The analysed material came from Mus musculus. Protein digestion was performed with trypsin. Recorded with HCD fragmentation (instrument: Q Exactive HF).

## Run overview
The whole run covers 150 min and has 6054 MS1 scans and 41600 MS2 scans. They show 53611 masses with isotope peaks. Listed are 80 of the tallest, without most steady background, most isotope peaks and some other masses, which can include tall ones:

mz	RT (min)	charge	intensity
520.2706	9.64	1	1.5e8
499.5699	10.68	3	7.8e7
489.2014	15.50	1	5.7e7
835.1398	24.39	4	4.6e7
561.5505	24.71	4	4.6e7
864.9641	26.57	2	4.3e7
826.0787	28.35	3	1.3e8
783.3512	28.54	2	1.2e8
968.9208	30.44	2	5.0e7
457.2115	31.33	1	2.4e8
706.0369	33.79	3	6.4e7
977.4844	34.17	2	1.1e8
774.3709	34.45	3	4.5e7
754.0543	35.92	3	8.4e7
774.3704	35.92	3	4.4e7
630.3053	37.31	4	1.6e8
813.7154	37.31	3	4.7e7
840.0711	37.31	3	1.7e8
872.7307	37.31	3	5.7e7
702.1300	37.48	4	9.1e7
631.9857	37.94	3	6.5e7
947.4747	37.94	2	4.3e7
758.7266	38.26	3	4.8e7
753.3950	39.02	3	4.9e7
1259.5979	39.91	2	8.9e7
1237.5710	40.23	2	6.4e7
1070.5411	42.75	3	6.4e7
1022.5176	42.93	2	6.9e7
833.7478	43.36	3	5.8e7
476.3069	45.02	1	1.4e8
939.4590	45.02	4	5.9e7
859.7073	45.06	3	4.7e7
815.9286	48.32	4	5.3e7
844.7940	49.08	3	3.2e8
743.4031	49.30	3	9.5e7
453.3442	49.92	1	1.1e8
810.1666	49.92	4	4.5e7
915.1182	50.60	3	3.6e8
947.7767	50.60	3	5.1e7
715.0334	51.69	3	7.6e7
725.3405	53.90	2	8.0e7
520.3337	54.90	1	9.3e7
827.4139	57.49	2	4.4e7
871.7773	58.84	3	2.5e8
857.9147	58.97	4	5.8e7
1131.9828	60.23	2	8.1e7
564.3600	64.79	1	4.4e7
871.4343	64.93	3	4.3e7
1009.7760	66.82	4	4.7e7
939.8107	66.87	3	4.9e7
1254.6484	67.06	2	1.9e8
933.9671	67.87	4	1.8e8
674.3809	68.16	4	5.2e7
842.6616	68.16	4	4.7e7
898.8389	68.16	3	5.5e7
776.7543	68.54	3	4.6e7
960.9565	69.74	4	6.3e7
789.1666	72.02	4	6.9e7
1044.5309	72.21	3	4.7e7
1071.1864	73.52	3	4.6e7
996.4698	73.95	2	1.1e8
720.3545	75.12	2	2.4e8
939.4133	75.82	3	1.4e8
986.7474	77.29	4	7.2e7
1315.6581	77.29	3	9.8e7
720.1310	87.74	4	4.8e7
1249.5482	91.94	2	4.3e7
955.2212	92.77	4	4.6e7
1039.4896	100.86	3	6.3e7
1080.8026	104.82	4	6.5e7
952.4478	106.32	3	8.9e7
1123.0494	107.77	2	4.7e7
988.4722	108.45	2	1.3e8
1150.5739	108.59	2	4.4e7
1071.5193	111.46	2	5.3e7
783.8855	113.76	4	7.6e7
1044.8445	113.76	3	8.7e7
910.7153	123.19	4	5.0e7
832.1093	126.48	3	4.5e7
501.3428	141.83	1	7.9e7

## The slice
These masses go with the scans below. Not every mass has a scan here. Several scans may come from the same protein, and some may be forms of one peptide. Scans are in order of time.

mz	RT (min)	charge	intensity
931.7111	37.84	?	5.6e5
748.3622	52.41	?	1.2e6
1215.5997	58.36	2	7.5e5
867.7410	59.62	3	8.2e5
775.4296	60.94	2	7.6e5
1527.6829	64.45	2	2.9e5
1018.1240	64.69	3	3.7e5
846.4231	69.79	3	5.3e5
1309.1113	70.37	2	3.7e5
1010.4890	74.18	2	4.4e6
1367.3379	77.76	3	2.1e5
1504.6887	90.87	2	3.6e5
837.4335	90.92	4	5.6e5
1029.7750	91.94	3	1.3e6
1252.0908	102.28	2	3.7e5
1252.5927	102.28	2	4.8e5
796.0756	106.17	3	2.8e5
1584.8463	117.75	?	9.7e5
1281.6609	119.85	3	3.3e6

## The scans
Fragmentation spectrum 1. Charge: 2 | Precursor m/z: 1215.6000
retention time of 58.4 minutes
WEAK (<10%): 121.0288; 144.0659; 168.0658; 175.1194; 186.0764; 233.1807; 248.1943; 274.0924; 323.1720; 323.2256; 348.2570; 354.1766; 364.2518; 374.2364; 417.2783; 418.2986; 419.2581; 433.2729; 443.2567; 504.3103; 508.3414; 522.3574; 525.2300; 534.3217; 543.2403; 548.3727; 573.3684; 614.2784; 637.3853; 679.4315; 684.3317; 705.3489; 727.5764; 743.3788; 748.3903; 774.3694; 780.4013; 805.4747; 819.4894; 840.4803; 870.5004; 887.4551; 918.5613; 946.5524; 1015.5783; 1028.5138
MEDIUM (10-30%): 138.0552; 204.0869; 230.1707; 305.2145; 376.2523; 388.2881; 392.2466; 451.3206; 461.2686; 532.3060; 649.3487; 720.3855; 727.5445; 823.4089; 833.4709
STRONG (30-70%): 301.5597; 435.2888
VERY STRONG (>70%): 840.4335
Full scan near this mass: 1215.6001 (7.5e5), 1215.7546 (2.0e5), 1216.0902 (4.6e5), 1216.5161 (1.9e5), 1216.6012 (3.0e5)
Ranking:
#1 [TMTpro]-AGTDALLS[Phospho]TSTSTPPQQNTR	tentative, 45%
#2 [TMTpro]-AGTDALLSTS[Phospho]TSTPPQQNTR	doubtful, 20%
#3 [TMTpro]-AGTDALLST[Phospho]STSTPPQQNTR	doubtful, 15%
#4 [TMTpro]-AGTDALLSTST[Phospho]STPPQQNTR	doubtful, 10%
Source protein: Tau-tubulin kinase 1 (Ttbk1, Q6PCN3)
Annotation (first sequence):
175.1194,y1
305.2145,intact tag
323.1720,int PPQ
348.2570,a1
354.1766,int PQQ
376.2523,b1
433.2729,b2
534.3217,b3
649.3487,b4
720.3855,b5
743.3788,y6
805.4747,a6
823.4089,y7-NH3
833.4709,b6
840.4335,y7
918.5613,a7
946.5524,b7
1015.5783,b8-H3PO4
1028.5138,y9

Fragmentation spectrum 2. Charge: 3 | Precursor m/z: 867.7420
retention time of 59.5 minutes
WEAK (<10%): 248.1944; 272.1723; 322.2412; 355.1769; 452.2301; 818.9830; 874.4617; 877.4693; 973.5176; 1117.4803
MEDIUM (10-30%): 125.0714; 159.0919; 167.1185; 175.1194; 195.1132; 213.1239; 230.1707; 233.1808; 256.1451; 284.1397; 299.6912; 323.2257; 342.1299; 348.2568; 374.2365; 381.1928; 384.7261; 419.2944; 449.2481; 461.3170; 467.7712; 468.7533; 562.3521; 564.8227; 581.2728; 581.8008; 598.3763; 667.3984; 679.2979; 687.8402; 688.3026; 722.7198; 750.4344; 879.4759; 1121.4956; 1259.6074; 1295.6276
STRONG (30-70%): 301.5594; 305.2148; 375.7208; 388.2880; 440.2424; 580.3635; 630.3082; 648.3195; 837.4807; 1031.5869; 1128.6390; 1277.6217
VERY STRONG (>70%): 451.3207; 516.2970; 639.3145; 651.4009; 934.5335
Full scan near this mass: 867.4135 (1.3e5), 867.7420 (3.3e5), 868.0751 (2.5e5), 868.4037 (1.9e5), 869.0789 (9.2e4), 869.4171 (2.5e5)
Ranking:
#1 [TMTpro]-RHS[Phospho]T[Phospho]EGPEDPPPWAEK[TMTpro]	confident, 99%
Source protein: Ankyrin repeat domain 34A (Ankrd34a, B2RW11)
Annotation:
159.0919,Imm-W
167.1185,int PP-CO
195.1132,int PP
256.1451,int PW-CO
284.1397,int PW
299.6912,b2²⁺
305.2148,intact tag
342.1299,int PED
355.1769,int PWA
381.1928,int PPW
451.3207,y1
452.2301,int PPWA
461.3170,b1
467.7712,y5²⁺
516.2970,y6²⁺
562.3521,y2-H2O
564.8227,y7²⁺
580.3635,y2
581.2728,int PPWAE
598.3763,b2
651.4009,y3
667.3984,b3-H3PO4
688.3026,b9-H3PO4²⁺
837.4807,y4
934.5335,y5
1031.5869,y6
1128.6390,y7

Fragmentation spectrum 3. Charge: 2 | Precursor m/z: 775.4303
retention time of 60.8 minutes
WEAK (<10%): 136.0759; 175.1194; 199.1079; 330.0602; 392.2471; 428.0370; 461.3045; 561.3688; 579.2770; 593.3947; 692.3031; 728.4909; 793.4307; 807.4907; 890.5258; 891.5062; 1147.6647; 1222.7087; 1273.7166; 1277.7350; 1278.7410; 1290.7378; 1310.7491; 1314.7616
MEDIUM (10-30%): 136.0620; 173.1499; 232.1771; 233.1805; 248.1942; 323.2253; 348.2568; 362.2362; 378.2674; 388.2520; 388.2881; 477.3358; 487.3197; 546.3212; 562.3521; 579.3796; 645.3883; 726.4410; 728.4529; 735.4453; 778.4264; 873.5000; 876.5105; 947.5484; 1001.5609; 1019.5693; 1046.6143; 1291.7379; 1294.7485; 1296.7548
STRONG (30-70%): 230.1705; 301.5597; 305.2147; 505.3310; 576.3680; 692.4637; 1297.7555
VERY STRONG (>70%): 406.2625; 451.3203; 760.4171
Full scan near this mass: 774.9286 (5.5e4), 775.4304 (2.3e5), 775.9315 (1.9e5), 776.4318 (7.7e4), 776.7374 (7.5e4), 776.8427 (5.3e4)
Ranking:
#1 [TMTpro]-TVAS[Phospho]DLQK[TMTpro]	confident, 99%
Source protein: SH3 domain-binding protein 5-like (Sh3bp5l, Q99LH9)
Annotation:
305.2147,intact tag
378.2674,a1
406.2625,b1
451.3203,y1
477.3358,a2
487.3197,b2-H2O
505.3310,b2
561.3688,y2-H2O
562.3521,y2-NH3
576.3680,b3
579.3796,y2
645.3883,b4-H3PO4
692.4637,y3
726.4410,precursor-H3PO4²⁺
760.4171,b5-H3PO4
807.4907,y4
873.5000,b6-H3PO4
876.5105,y5-H3PO4
947.5484,y6-H3PO4
1001.5609,b7-H3PO4
1046.6143,y7-H3PO4

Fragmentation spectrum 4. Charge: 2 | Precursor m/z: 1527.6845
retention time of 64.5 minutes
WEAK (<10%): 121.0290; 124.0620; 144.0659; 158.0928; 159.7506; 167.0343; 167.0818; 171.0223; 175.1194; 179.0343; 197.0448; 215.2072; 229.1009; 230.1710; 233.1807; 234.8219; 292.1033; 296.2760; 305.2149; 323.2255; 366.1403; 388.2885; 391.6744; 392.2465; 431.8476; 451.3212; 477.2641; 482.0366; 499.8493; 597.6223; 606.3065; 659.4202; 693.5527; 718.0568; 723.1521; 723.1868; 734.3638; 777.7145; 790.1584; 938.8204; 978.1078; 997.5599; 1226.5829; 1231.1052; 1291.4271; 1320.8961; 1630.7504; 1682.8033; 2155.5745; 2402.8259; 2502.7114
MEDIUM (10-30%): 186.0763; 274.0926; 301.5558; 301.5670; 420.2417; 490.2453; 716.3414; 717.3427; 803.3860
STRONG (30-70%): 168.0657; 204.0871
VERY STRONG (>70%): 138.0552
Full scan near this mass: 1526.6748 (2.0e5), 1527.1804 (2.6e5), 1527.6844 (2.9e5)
Ranking:
#1 [TMTpro]-DGEQS[Phospho]PSEASPSAQAGPENIPEPMSR with an M+2 precursor	leaning, 70%
#2 [TMTpro]-DGEQSPSEAS[Phospho]PSAQAGPENIPEPMSR with an M+2 precursor	doubtful, 10%
Source protein: Trafficking protein particle complex subunit 12 (Trappc12, Q8K2L8), if the peptide is right
Annotation (first sequence):
158.0928,y1-NH3
175.1194,y1
305.2149,intact tag
392.2465,a1
420.2417,b1
477.2641,b2
490.2453,y4
606.3065,b3
716.3414,y6
717.3427,b4-NH3
734.3638,b4
803.3860,b5-H3PO4
1226.5829,y11

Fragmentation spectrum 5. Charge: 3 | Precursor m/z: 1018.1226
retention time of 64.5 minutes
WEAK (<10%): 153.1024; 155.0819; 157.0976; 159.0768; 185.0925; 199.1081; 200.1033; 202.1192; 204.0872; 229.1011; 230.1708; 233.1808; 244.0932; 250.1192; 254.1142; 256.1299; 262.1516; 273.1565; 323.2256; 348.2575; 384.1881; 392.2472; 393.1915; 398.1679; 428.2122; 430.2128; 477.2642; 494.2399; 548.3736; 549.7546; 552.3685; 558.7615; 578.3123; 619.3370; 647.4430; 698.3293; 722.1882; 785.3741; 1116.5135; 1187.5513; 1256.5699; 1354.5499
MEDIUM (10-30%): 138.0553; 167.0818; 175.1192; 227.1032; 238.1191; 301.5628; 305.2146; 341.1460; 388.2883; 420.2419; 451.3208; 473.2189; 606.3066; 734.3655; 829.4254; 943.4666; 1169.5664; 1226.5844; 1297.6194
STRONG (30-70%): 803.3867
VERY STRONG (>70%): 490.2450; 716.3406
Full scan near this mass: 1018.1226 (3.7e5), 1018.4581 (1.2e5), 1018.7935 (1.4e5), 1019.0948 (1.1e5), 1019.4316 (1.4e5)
Ranking:
#1 [TMTpro]-DGEQS[Phospho]PSEASPSAQAGPENIPEPMSR	fairly confident, 95%
Source protein: Trafficking protein particle complex subunit 12 (Trappc12, Q8K2L8)
Annotation:
155.0819,int GP
157.0976,int PS-CO
159.0768,int AS
167.0818,int PS-H2O
175.1192,y1
185.0925,int PS
199.1081,int PE-CO
200.1033,int AQ
227.1032,int PE
229.1011,int PM
238.1191,int ASP-H2O
244.0932,int EN
256.1299,int ASP
262.1516,y2
305.2146,intact tag
341.1460,int PEN
384.1881,int PSAQ
392.2472,a1
393.1915,y3
398.1679,int GPEN
420.2419,b1
473.2189,y4-NH3
477.2642,b2
490.2450,y4
578.3123,a3
606.3066,b3
698.3293,y6-H2O
716.3406,y6
734.3655,b4
803.3867,b5-H3PO4
829.4254,y7
943.4666,y8
1116.5135,b8-H3PO4
1169.5664,y10
1187.5513,b9-H3PO4
1226.5844,y11
1297.6194,y12
1354.5499,b10-H2O

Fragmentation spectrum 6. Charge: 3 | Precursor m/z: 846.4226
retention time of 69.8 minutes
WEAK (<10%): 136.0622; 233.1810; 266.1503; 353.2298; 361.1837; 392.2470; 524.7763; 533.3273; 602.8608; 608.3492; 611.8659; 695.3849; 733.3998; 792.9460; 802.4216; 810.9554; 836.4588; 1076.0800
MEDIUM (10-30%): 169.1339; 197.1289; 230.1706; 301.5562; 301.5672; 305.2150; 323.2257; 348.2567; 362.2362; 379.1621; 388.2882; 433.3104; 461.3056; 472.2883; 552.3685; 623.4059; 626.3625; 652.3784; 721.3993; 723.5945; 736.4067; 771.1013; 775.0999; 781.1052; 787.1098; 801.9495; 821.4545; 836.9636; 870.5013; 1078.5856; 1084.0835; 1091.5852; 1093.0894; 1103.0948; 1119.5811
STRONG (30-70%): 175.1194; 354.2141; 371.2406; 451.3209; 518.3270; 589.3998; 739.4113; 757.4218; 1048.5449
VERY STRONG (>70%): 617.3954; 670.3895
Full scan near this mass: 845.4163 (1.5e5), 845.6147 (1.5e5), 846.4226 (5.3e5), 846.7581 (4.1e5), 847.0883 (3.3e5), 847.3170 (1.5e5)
Ranking:
#1 [TMTpro]-GVGVPSS[Phospho]PVRAPPDS[Phospho]PTTPVR	leaning, 75%
#2 [TMTpro]-GVGVPS[Phospho]SPVRAPPDS[Phospho]PTTPVR	doubtful, 20%
Source protein: Tau-tubulin kinase 1 (Ttbk1, Q6PCN3)
Annotation (first sequence):
169.1339,int VP-CO
175.1194,y1
197.1289,int VP
266.1503,int APP
305.2150,intact tag
353.2298,y3-H2O
354.2141,y3-NH3
362.2362,b1
371.2406,y3
433.3104,a2
461.3056,b2
472.2883,y4
518.3270,b3
524.7763,y10-H3PO4²⁺
589.3998,a4
611.8659,b10-H3PO4²⁺
617.3954,b4
652.3784,y6-H2O
670.3895,y6
736.4067,y14-H3PO4²⁺
739.4113,y7-H3PO4
801.9495,b14-H3PO4²⁺
870.5013,b7-H3PO4
1048.5449,y10-H3PO4
1119.5811,y11-H3PO4

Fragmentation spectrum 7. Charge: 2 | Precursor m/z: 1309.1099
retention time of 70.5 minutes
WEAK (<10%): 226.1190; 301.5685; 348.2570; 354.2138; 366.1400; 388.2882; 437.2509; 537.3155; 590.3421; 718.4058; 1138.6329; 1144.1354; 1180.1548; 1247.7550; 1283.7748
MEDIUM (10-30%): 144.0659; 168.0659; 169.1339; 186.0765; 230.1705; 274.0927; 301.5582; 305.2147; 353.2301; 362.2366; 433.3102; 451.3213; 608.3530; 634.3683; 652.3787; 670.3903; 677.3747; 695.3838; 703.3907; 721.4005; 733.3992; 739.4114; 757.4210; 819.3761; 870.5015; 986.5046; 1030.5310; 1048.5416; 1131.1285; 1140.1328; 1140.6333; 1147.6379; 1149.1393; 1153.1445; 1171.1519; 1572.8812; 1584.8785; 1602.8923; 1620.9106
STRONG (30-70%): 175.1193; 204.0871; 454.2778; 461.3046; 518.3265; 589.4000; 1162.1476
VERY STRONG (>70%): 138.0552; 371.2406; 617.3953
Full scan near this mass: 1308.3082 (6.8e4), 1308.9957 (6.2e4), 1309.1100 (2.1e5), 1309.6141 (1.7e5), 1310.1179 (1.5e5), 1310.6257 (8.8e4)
Ranking:
#1 [TMTpro]-GVGVPSS[Phospho]PVRAPPDS[Phospho]PTT[Phospho]PVR	tentative, 55%
#2 [TMTpro]-GVGVPS[Phospho]SPVRAPPDS[Phospho]PTT[Phospho]PVR	doubtful, 35%
Source protein: Tau-tubulin kinase 1 (Ttbk1, Q6PCN3)
Annotation (first sequence):
175.1193,y1
305.2147,intact tag
353.2301,y3-H2O
354.2138,y3-NH3
362.2366,b1
371.2406,y3
433.3102,a2
454.2778,y4-H3PO4
461.3046,b2
518.3265,b3
589.4000,a4
617.3953,b4
652.3787,y6-H3PO4
819.3761,y7-H3PO4
870.5015,b7-H3PO4
1602.8923,b14-H3PO4

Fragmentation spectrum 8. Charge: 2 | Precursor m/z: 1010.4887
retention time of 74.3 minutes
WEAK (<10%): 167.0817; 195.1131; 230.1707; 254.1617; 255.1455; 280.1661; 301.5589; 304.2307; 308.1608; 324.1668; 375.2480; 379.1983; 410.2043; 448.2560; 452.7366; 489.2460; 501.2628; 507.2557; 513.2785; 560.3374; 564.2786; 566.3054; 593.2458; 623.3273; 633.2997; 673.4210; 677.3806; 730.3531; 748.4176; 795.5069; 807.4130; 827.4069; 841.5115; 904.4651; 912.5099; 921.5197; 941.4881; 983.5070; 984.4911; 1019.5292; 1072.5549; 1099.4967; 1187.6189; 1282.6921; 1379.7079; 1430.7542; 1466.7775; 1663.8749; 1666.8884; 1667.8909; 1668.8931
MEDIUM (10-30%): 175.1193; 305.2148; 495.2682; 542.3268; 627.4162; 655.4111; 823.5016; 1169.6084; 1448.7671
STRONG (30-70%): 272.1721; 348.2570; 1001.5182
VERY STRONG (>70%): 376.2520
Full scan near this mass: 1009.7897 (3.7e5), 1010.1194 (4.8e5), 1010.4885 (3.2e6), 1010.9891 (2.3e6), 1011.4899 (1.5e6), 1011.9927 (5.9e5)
Ranking:
#1 [TMTpro]-APS[Phospho]LPAPPPSGAPGS[Phospho]PR	confident, 99%
Source protein: Ankyrin repeat domain 34A (Ankrd34a, B2RW11)
Annotation:
175.1193,y1
195.1131,int PP
254.1617,y2-H2O
255.1455,y2-NH3
272.1721,y2
305.2148,intact tag
348.2570,a1
376.2520,b1
379.1983,int PPPS
410.2043,int PPSGA
452.7366,y10-H3PO4²⁺
495.2682,y5-H3PO4
501.2628,y11-H3PO4²⁺
507.2557,int PPPSGA
542.3268,b3-H3PO4
566.3054,y6-H3PO4
593.2458,y5
623.3273,y7-H3PO4
655.4111,b4-H3PO4
807.4130,y9-H3PO4
823.5016,b6-H3PO4
904.4651,y10-H3PO4
1001.5182,y11-H3PO4
1072.5549,y12-H3PO4
1099.4967,y11
1169.6084,y13-H3PO4
1282.6921,y14-H3PO4

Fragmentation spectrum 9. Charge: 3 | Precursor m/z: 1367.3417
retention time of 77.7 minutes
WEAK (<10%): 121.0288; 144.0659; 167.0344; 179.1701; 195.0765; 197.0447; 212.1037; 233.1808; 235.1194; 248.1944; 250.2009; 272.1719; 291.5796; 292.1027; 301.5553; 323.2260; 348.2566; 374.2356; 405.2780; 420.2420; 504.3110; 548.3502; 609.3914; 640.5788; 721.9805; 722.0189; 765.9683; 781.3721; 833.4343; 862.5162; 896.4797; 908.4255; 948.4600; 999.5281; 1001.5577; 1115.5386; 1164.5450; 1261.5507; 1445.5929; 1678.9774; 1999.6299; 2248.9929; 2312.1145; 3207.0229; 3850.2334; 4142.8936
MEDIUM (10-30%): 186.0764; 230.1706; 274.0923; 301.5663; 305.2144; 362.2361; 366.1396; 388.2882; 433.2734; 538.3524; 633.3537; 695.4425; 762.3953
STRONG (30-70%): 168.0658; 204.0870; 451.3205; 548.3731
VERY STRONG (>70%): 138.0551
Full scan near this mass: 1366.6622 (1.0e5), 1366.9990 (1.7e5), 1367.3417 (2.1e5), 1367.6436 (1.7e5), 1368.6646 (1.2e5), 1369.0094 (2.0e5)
Ranking:
#1 [TMTpro]-GAAEEADS[Phospho]EDS[Phospho]DAEEK[TMTpro]PVK[TMTpro]QEDFPK[TMTpro] with an M+2 precursor	fairly confident, 85%
Source protein: Tuftelin-interacting protein 11 (Tfip11, Q9ERA6)
Annotation:
305.2144,intact tag
362.2361,b1
405.2780,a2
433.2734,b2
451.3205,y1
504.3110,b3
548.3731,y2
633.3537,b4
695.4425,y3
762.3953,b5
833.4343,b6
948.4600,b7
1001.5577,int PVK[TMTpro]QED
1261.5507,b10-H3PO4
1678.9774,y9-NH3

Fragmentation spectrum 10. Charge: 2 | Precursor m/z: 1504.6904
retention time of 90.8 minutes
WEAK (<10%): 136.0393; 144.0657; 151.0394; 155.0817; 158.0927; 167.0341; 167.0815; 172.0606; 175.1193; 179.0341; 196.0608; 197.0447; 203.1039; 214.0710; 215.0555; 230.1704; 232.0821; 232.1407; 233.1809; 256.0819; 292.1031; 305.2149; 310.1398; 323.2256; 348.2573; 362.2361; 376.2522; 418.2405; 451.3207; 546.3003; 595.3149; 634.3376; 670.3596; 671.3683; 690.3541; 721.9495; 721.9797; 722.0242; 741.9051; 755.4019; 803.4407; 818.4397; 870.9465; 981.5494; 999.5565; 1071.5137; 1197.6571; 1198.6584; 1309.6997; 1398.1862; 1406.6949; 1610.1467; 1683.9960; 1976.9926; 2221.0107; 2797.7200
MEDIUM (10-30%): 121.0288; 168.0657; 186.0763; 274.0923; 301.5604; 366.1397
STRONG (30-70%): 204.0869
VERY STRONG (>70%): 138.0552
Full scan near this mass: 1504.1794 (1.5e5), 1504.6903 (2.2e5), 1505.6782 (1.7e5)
Ranking:
#1 [TMTpro]-GPPDFS[Phospho]S[Phospho]DEEREPTPVLGSGASVGR with an M+1 precursor	fairly confident, 90%
Source protein: Lamina-associated polypeptide 2, isoforms beta/delta/epsilon/gamma (Tmpo, Q61029)
Annotation:
158.0927,y1-NH3
175.1193,y1
232.1407,y2
305.2149,intact tag
362.2361,b1
418.2405,y4
546.3003,y6
671.3683,b4
690.3541,y8
741.9051,y15²⁺
803.4407,y9
818.4397,b5
870.9465,y17²⁺
981.5494,y11-H2O
999.5565,y11
1197.6571,y13
1198.6584,y13 M+1

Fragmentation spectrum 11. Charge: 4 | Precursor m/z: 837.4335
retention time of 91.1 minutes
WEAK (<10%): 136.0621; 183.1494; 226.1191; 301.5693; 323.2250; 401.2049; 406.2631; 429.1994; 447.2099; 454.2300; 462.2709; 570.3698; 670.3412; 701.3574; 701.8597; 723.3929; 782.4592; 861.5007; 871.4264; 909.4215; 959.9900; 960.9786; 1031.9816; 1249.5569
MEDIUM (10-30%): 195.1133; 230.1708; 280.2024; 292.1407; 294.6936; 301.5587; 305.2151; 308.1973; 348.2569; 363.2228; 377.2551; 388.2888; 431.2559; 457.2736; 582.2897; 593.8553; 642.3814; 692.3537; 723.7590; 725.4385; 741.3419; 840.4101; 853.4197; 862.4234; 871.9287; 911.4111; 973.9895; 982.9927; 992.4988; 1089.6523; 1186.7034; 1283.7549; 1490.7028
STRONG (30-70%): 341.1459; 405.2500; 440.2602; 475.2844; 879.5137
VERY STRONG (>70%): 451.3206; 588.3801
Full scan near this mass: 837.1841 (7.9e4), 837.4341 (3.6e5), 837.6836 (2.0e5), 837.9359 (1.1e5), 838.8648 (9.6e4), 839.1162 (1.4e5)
Ranking:
#1 [TMTpro]-TS[Phospho]PGEERGPWPQDLQPPPLPGHHK[TMTpro] with an M+1 precursor	confident, 98%
Source protein: Spectrin beta chain (Sptb, Q3UGX2)
Annotation:
195.1133,int PP
226.1191,int PQ
292.1407,int PGH
294.6936,y2²⁺
305.2151,intact tag
308.1973,int PPL
341.1459,int PQD
363.2228,y3²⁺
405.2500,int PPPL
406.2631,b1
429.1994,int PGHH
440.2602,y5²⁺
451.3206,y1
454.2300,int PQDL
462.2709,int PPLPG
475.2844,b2-H3PO4
570.3698,y2-H2O
582.2897,int PQDLQ
588.3801,y2
593.8553,y8²⁺
642.3814,y9²⁺
692.3537,b10-H3PO4²⁺
725.4385,y3
741.3419,b10²⁺
782.4592,y4
862.4234,b13-H3PO4²⁺
879.5137,y5
911.4111,b13²⁺
982.9927,b15-H3PO4²⁺
1031.9816,b15²⁺
1089.6523,y7
1186.7034,y8
1283.7549,y9

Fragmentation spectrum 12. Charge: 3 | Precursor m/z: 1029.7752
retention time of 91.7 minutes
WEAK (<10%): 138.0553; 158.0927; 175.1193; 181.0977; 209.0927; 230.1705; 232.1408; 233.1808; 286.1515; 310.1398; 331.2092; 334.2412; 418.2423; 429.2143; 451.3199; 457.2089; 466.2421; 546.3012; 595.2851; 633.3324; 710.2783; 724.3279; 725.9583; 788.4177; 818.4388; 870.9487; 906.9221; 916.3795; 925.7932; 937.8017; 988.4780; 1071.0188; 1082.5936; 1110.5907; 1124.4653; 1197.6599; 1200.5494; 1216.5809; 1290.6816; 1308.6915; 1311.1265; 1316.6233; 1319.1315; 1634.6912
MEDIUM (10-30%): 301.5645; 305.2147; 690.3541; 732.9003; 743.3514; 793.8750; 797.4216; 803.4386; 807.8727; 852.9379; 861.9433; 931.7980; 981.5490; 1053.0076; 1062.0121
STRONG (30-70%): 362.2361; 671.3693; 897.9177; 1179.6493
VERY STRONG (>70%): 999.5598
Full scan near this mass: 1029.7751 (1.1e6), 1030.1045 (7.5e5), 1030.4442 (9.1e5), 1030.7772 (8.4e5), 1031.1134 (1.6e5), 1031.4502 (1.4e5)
Ranking: unidentified

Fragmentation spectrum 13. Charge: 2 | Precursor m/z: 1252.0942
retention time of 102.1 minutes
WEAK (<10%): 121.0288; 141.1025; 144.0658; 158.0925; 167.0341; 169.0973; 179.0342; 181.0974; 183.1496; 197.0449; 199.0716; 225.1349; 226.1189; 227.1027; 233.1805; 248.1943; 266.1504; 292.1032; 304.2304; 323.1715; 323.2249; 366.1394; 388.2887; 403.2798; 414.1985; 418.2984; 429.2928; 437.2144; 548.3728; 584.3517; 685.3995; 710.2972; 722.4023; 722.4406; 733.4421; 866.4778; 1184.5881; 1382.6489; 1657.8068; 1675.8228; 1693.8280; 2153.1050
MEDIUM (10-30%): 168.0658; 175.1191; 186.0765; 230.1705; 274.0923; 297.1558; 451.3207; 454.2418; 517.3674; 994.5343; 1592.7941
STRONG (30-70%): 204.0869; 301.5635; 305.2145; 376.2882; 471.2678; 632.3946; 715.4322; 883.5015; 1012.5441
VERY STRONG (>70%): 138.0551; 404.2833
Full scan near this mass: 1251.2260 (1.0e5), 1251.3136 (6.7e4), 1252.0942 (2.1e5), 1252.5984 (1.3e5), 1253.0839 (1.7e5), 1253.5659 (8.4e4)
Ranking:
#1 [TMTpro]-VLDT[Phospho]PLS[Phospho]EGDEPTTLPAQR	confident, 99%
Source protein: Spectrin beta chain (Sptb, Q3UGX2)
Annotation:
141.1025,int PA-CO
158.0925,y1-NH3
169.0973,int PA
175.1191,y1
227.1027,int EP
297.1558,int PAQ
305.2145,intact tag
376.2882,a1
404.2833,b1
454.2418,y4-NH3
471.2678,y4
517.3674,b2
584.3517,y5
632.3946,b3
685.3995,y6
715.4322,b4-H3PO4
866.4778,y8-NH3
883.5015,y8
994.5343,y9-H2O
1012.5441,y9
1184.5881,y11
1382.6489,y13-H3PO4
1592.7941,y15-H3PO4

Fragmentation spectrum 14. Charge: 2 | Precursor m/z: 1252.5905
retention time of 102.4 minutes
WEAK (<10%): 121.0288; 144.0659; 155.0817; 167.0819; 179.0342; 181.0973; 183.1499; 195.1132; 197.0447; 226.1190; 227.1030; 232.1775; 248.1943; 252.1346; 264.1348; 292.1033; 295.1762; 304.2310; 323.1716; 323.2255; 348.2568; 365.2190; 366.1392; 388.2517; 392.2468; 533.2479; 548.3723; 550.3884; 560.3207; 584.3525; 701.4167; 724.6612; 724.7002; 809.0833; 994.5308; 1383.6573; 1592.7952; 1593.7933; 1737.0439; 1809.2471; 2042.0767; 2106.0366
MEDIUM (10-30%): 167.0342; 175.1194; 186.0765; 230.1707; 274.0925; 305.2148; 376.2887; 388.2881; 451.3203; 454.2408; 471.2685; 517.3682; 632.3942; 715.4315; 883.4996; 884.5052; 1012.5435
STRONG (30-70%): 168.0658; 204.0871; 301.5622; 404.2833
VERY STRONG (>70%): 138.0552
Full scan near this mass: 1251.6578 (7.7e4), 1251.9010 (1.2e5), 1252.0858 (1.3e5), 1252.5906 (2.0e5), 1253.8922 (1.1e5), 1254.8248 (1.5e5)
Ranking:
#1 [TMTpro]-VLDT[Phospho]PLS[Phospho]EGDEPTTLPAQR with an M+1 precursor	confident, 99%
Source protein: Spectrin beta chain (Sptb, Q3UGX2)
Annotation:
175.1194,y1
305.2148,intact tag
376.2887,a1
404.2833,b1
454.2408,y4-NH3
471.2685,y4
517.3682,b2
584.3525,y5
632.3942,b3
715.4315,b4-H3PO4
883.4996,y8
884.5052,y8 M+1
994.5308,y9-H2O
1012.5435,y9
1592.7952,y15-H3PO4
1593.7933,y15-H3PO4 M+1

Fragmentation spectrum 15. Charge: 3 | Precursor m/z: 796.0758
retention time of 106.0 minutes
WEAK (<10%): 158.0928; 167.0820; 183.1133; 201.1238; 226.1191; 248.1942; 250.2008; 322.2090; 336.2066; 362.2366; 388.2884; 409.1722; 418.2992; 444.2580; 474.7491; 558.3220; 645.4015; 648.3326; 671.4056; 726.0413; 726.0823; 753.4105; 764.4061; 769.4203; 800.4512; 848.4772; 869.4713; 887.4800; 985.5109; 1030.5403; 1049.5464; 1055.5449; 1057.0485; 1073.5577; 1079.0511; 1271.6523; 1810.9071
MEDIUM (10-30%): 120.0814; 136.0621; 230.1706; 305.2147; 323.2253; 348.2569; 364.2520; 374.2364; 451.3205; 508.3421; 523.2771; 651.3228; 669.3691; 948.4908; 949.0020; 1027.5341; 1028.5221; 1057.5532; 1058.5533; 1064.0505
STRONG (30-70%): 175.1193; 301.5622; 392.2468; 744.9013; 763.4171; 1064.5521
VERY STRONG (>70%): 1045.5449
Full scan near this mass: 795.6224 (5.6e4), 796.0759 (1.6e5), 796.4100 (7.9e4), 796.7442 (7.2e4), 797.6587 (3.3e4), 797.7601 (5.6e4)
Ranking:
#1 [TMTpro]-SPS[Phospho]LESLSRPPSLGFGNTR	fairly confident, 95%
Source protein: Cytospin-B (Specc1, Q5SXY1)
Annotation:
120.0814,Imm-F
158.0928,y1-NH3
175.1193,y1
183.1133,int SL-H2O
201.1238,int SL
305.2147,intact tag
364.2520,a1
392.2468,b1
444.2580,int SLSR
474.7491,y9²⁺
523.2771,y10²⁺
558.3220,b3-H3PO4
651.3228,y6
671.4056,b4-H3PO4
744.9013,y14²⁺
763.4171,precursor-H3PO4³⁺
764.4061,y7
800.4512,b5-H3PO4
887.4800,b6-H3PO4
948.4908,y9
949.0020,y18-H3PO4²⁺
1027.5341,y10-H2O
1028.5221,y10-NH3
1045.5449,y10
1271.6523,y12-NH3

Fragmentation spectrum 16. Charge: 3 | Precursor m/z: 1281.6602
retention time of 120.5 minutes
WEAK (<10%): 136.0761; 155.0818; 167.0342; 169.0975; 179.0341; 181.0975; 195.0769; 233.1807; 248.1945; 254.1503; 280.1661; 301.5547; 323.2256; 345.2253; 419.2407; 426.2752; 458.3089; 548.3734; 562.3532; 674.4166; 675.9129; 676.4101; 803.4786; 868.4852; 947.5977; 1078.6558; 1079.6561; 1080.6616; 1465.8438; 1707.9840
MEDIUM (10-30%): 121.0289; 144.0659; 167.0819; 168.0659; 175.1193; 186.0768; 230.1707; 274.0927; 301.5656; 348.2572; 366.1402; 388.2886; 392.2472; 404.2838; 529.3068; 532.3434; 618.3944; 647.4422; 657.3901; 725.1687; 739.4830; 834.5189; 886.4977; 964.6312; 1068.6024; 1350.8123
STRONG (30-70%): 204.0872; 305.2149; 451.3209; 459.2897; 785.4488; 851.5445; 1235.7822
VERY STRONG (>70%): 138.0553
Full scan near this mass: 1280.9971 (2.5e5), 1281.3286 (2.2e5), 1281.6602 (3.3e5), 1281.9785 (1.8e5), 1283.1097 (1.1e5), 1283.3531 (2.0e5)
Ranking: unknown

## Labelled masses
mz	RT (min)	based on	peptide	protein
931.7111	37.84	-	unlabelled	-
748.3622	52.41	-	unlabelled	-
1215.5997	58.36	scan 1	[TMTpro]-AGTDALLS[Phospho]TSTSTPPQQNTR (site uncertain)	Ttbk1
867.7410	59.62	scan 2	[TMTpro]-RHS[Phospho]T[Phospho]EGPEDPPPWAEK[TMTpro]	Ankrd34a
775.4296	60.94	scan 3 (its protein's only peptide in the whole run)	[TMTpro]-TVAS[Phospho]DLQK[TMTpro]	Sh3bp5l (rests on one peptide)
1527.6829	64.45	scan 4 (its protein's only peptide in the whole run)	[TMTpro]-DGEQS[Phospho]PSEASPSAQAGPENIPEPMSR with an M+2 precursor (uncertain)	Trappc12, if the peptide is right (rests on one peptide)
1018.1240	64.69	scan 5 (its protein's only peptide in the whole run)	[TMTpro]-DGEQS[Phospho]PSEASPSAQAGPENIPEPMSR	Trappc12 (rests on one peptide)
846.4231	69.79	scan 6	[TMTpro]-GVGVPSS[Phospho]PVRAPPDS[Phospho]PTTPVR (site uncertain)	Ttbk1
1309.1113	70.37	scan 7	[TMTpro]-GVGVPSS[Phospho]PVRAPPDS[Phospho]PTT[Phospho]PVR (site uncertain)	Ttbk1
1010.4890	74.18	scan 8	[TMTpro]-APS[Phospho]LPAPPPSGAPGS[Phospho]PR	Ankrd34a
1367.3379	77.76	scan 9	[TMTpro]-GAAEEADS[Phospho]EDS[Phospho]DAEEK[TMTpro]PVK[TMTpro]QEDFPK[TMTpro] with an M+2 precursor	Tfip11
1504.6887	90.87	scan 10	[TMTpro]-GPPDFS[Phospho]S[Phospho]DEEREPTPVLGSGASVGR with an M+1 precursor	Tmpo
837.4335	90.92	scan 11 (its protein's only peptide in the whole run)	[TMTpro]-TS[Phospho]PGEERGPWPQDLQPPPLPGHHK[TMTpro] with an M+1 precursor	Sptb (rests on one peptide)
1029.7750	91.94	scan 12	unlabelled	-
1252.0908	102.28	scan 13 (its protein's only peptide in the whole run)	[TMTpro]-VLDT[Phospho]PLS[Phospho]EGDEPTTLPAQR	Sptb (rests on one peptide)
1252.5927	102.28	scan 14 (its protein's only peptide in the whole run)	[TMTpro]-VLDT[Phospho]PLS[Phospho]EGDEPTTLPAQR with an M+1 precursor	Sptb (rests on one peptide)
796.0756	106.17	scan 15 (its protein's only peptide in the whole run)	[TMTpro]-SPS[Phospho]LESLSRPPSLGFGNTR	Specc1 (rests on one peptide)
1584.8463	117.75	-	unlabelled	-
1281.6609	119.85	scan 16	unlabelled	-

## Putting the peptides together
- Scans 1, 6 and 7: 2 peptides of Tau-tubulin kinase 1 (Ttbk1, Q6PCN3). These scans cover residues 313-332 and 427-447 of its 1308 residues.
- Scans 2 and 8: 2 peptides of Ankyrin repeat domain 34A (Ankrd34a, B2RW11). These scans cover residues 288-303 and 446-462 of its 495 residues.
- Scans 11, 13 and 14: 2 peptides of Spectrin beta chain (Sptb, Q3UGX2). These scans cover residues 2113-2136 and 2156-2174 of its 2329 residues.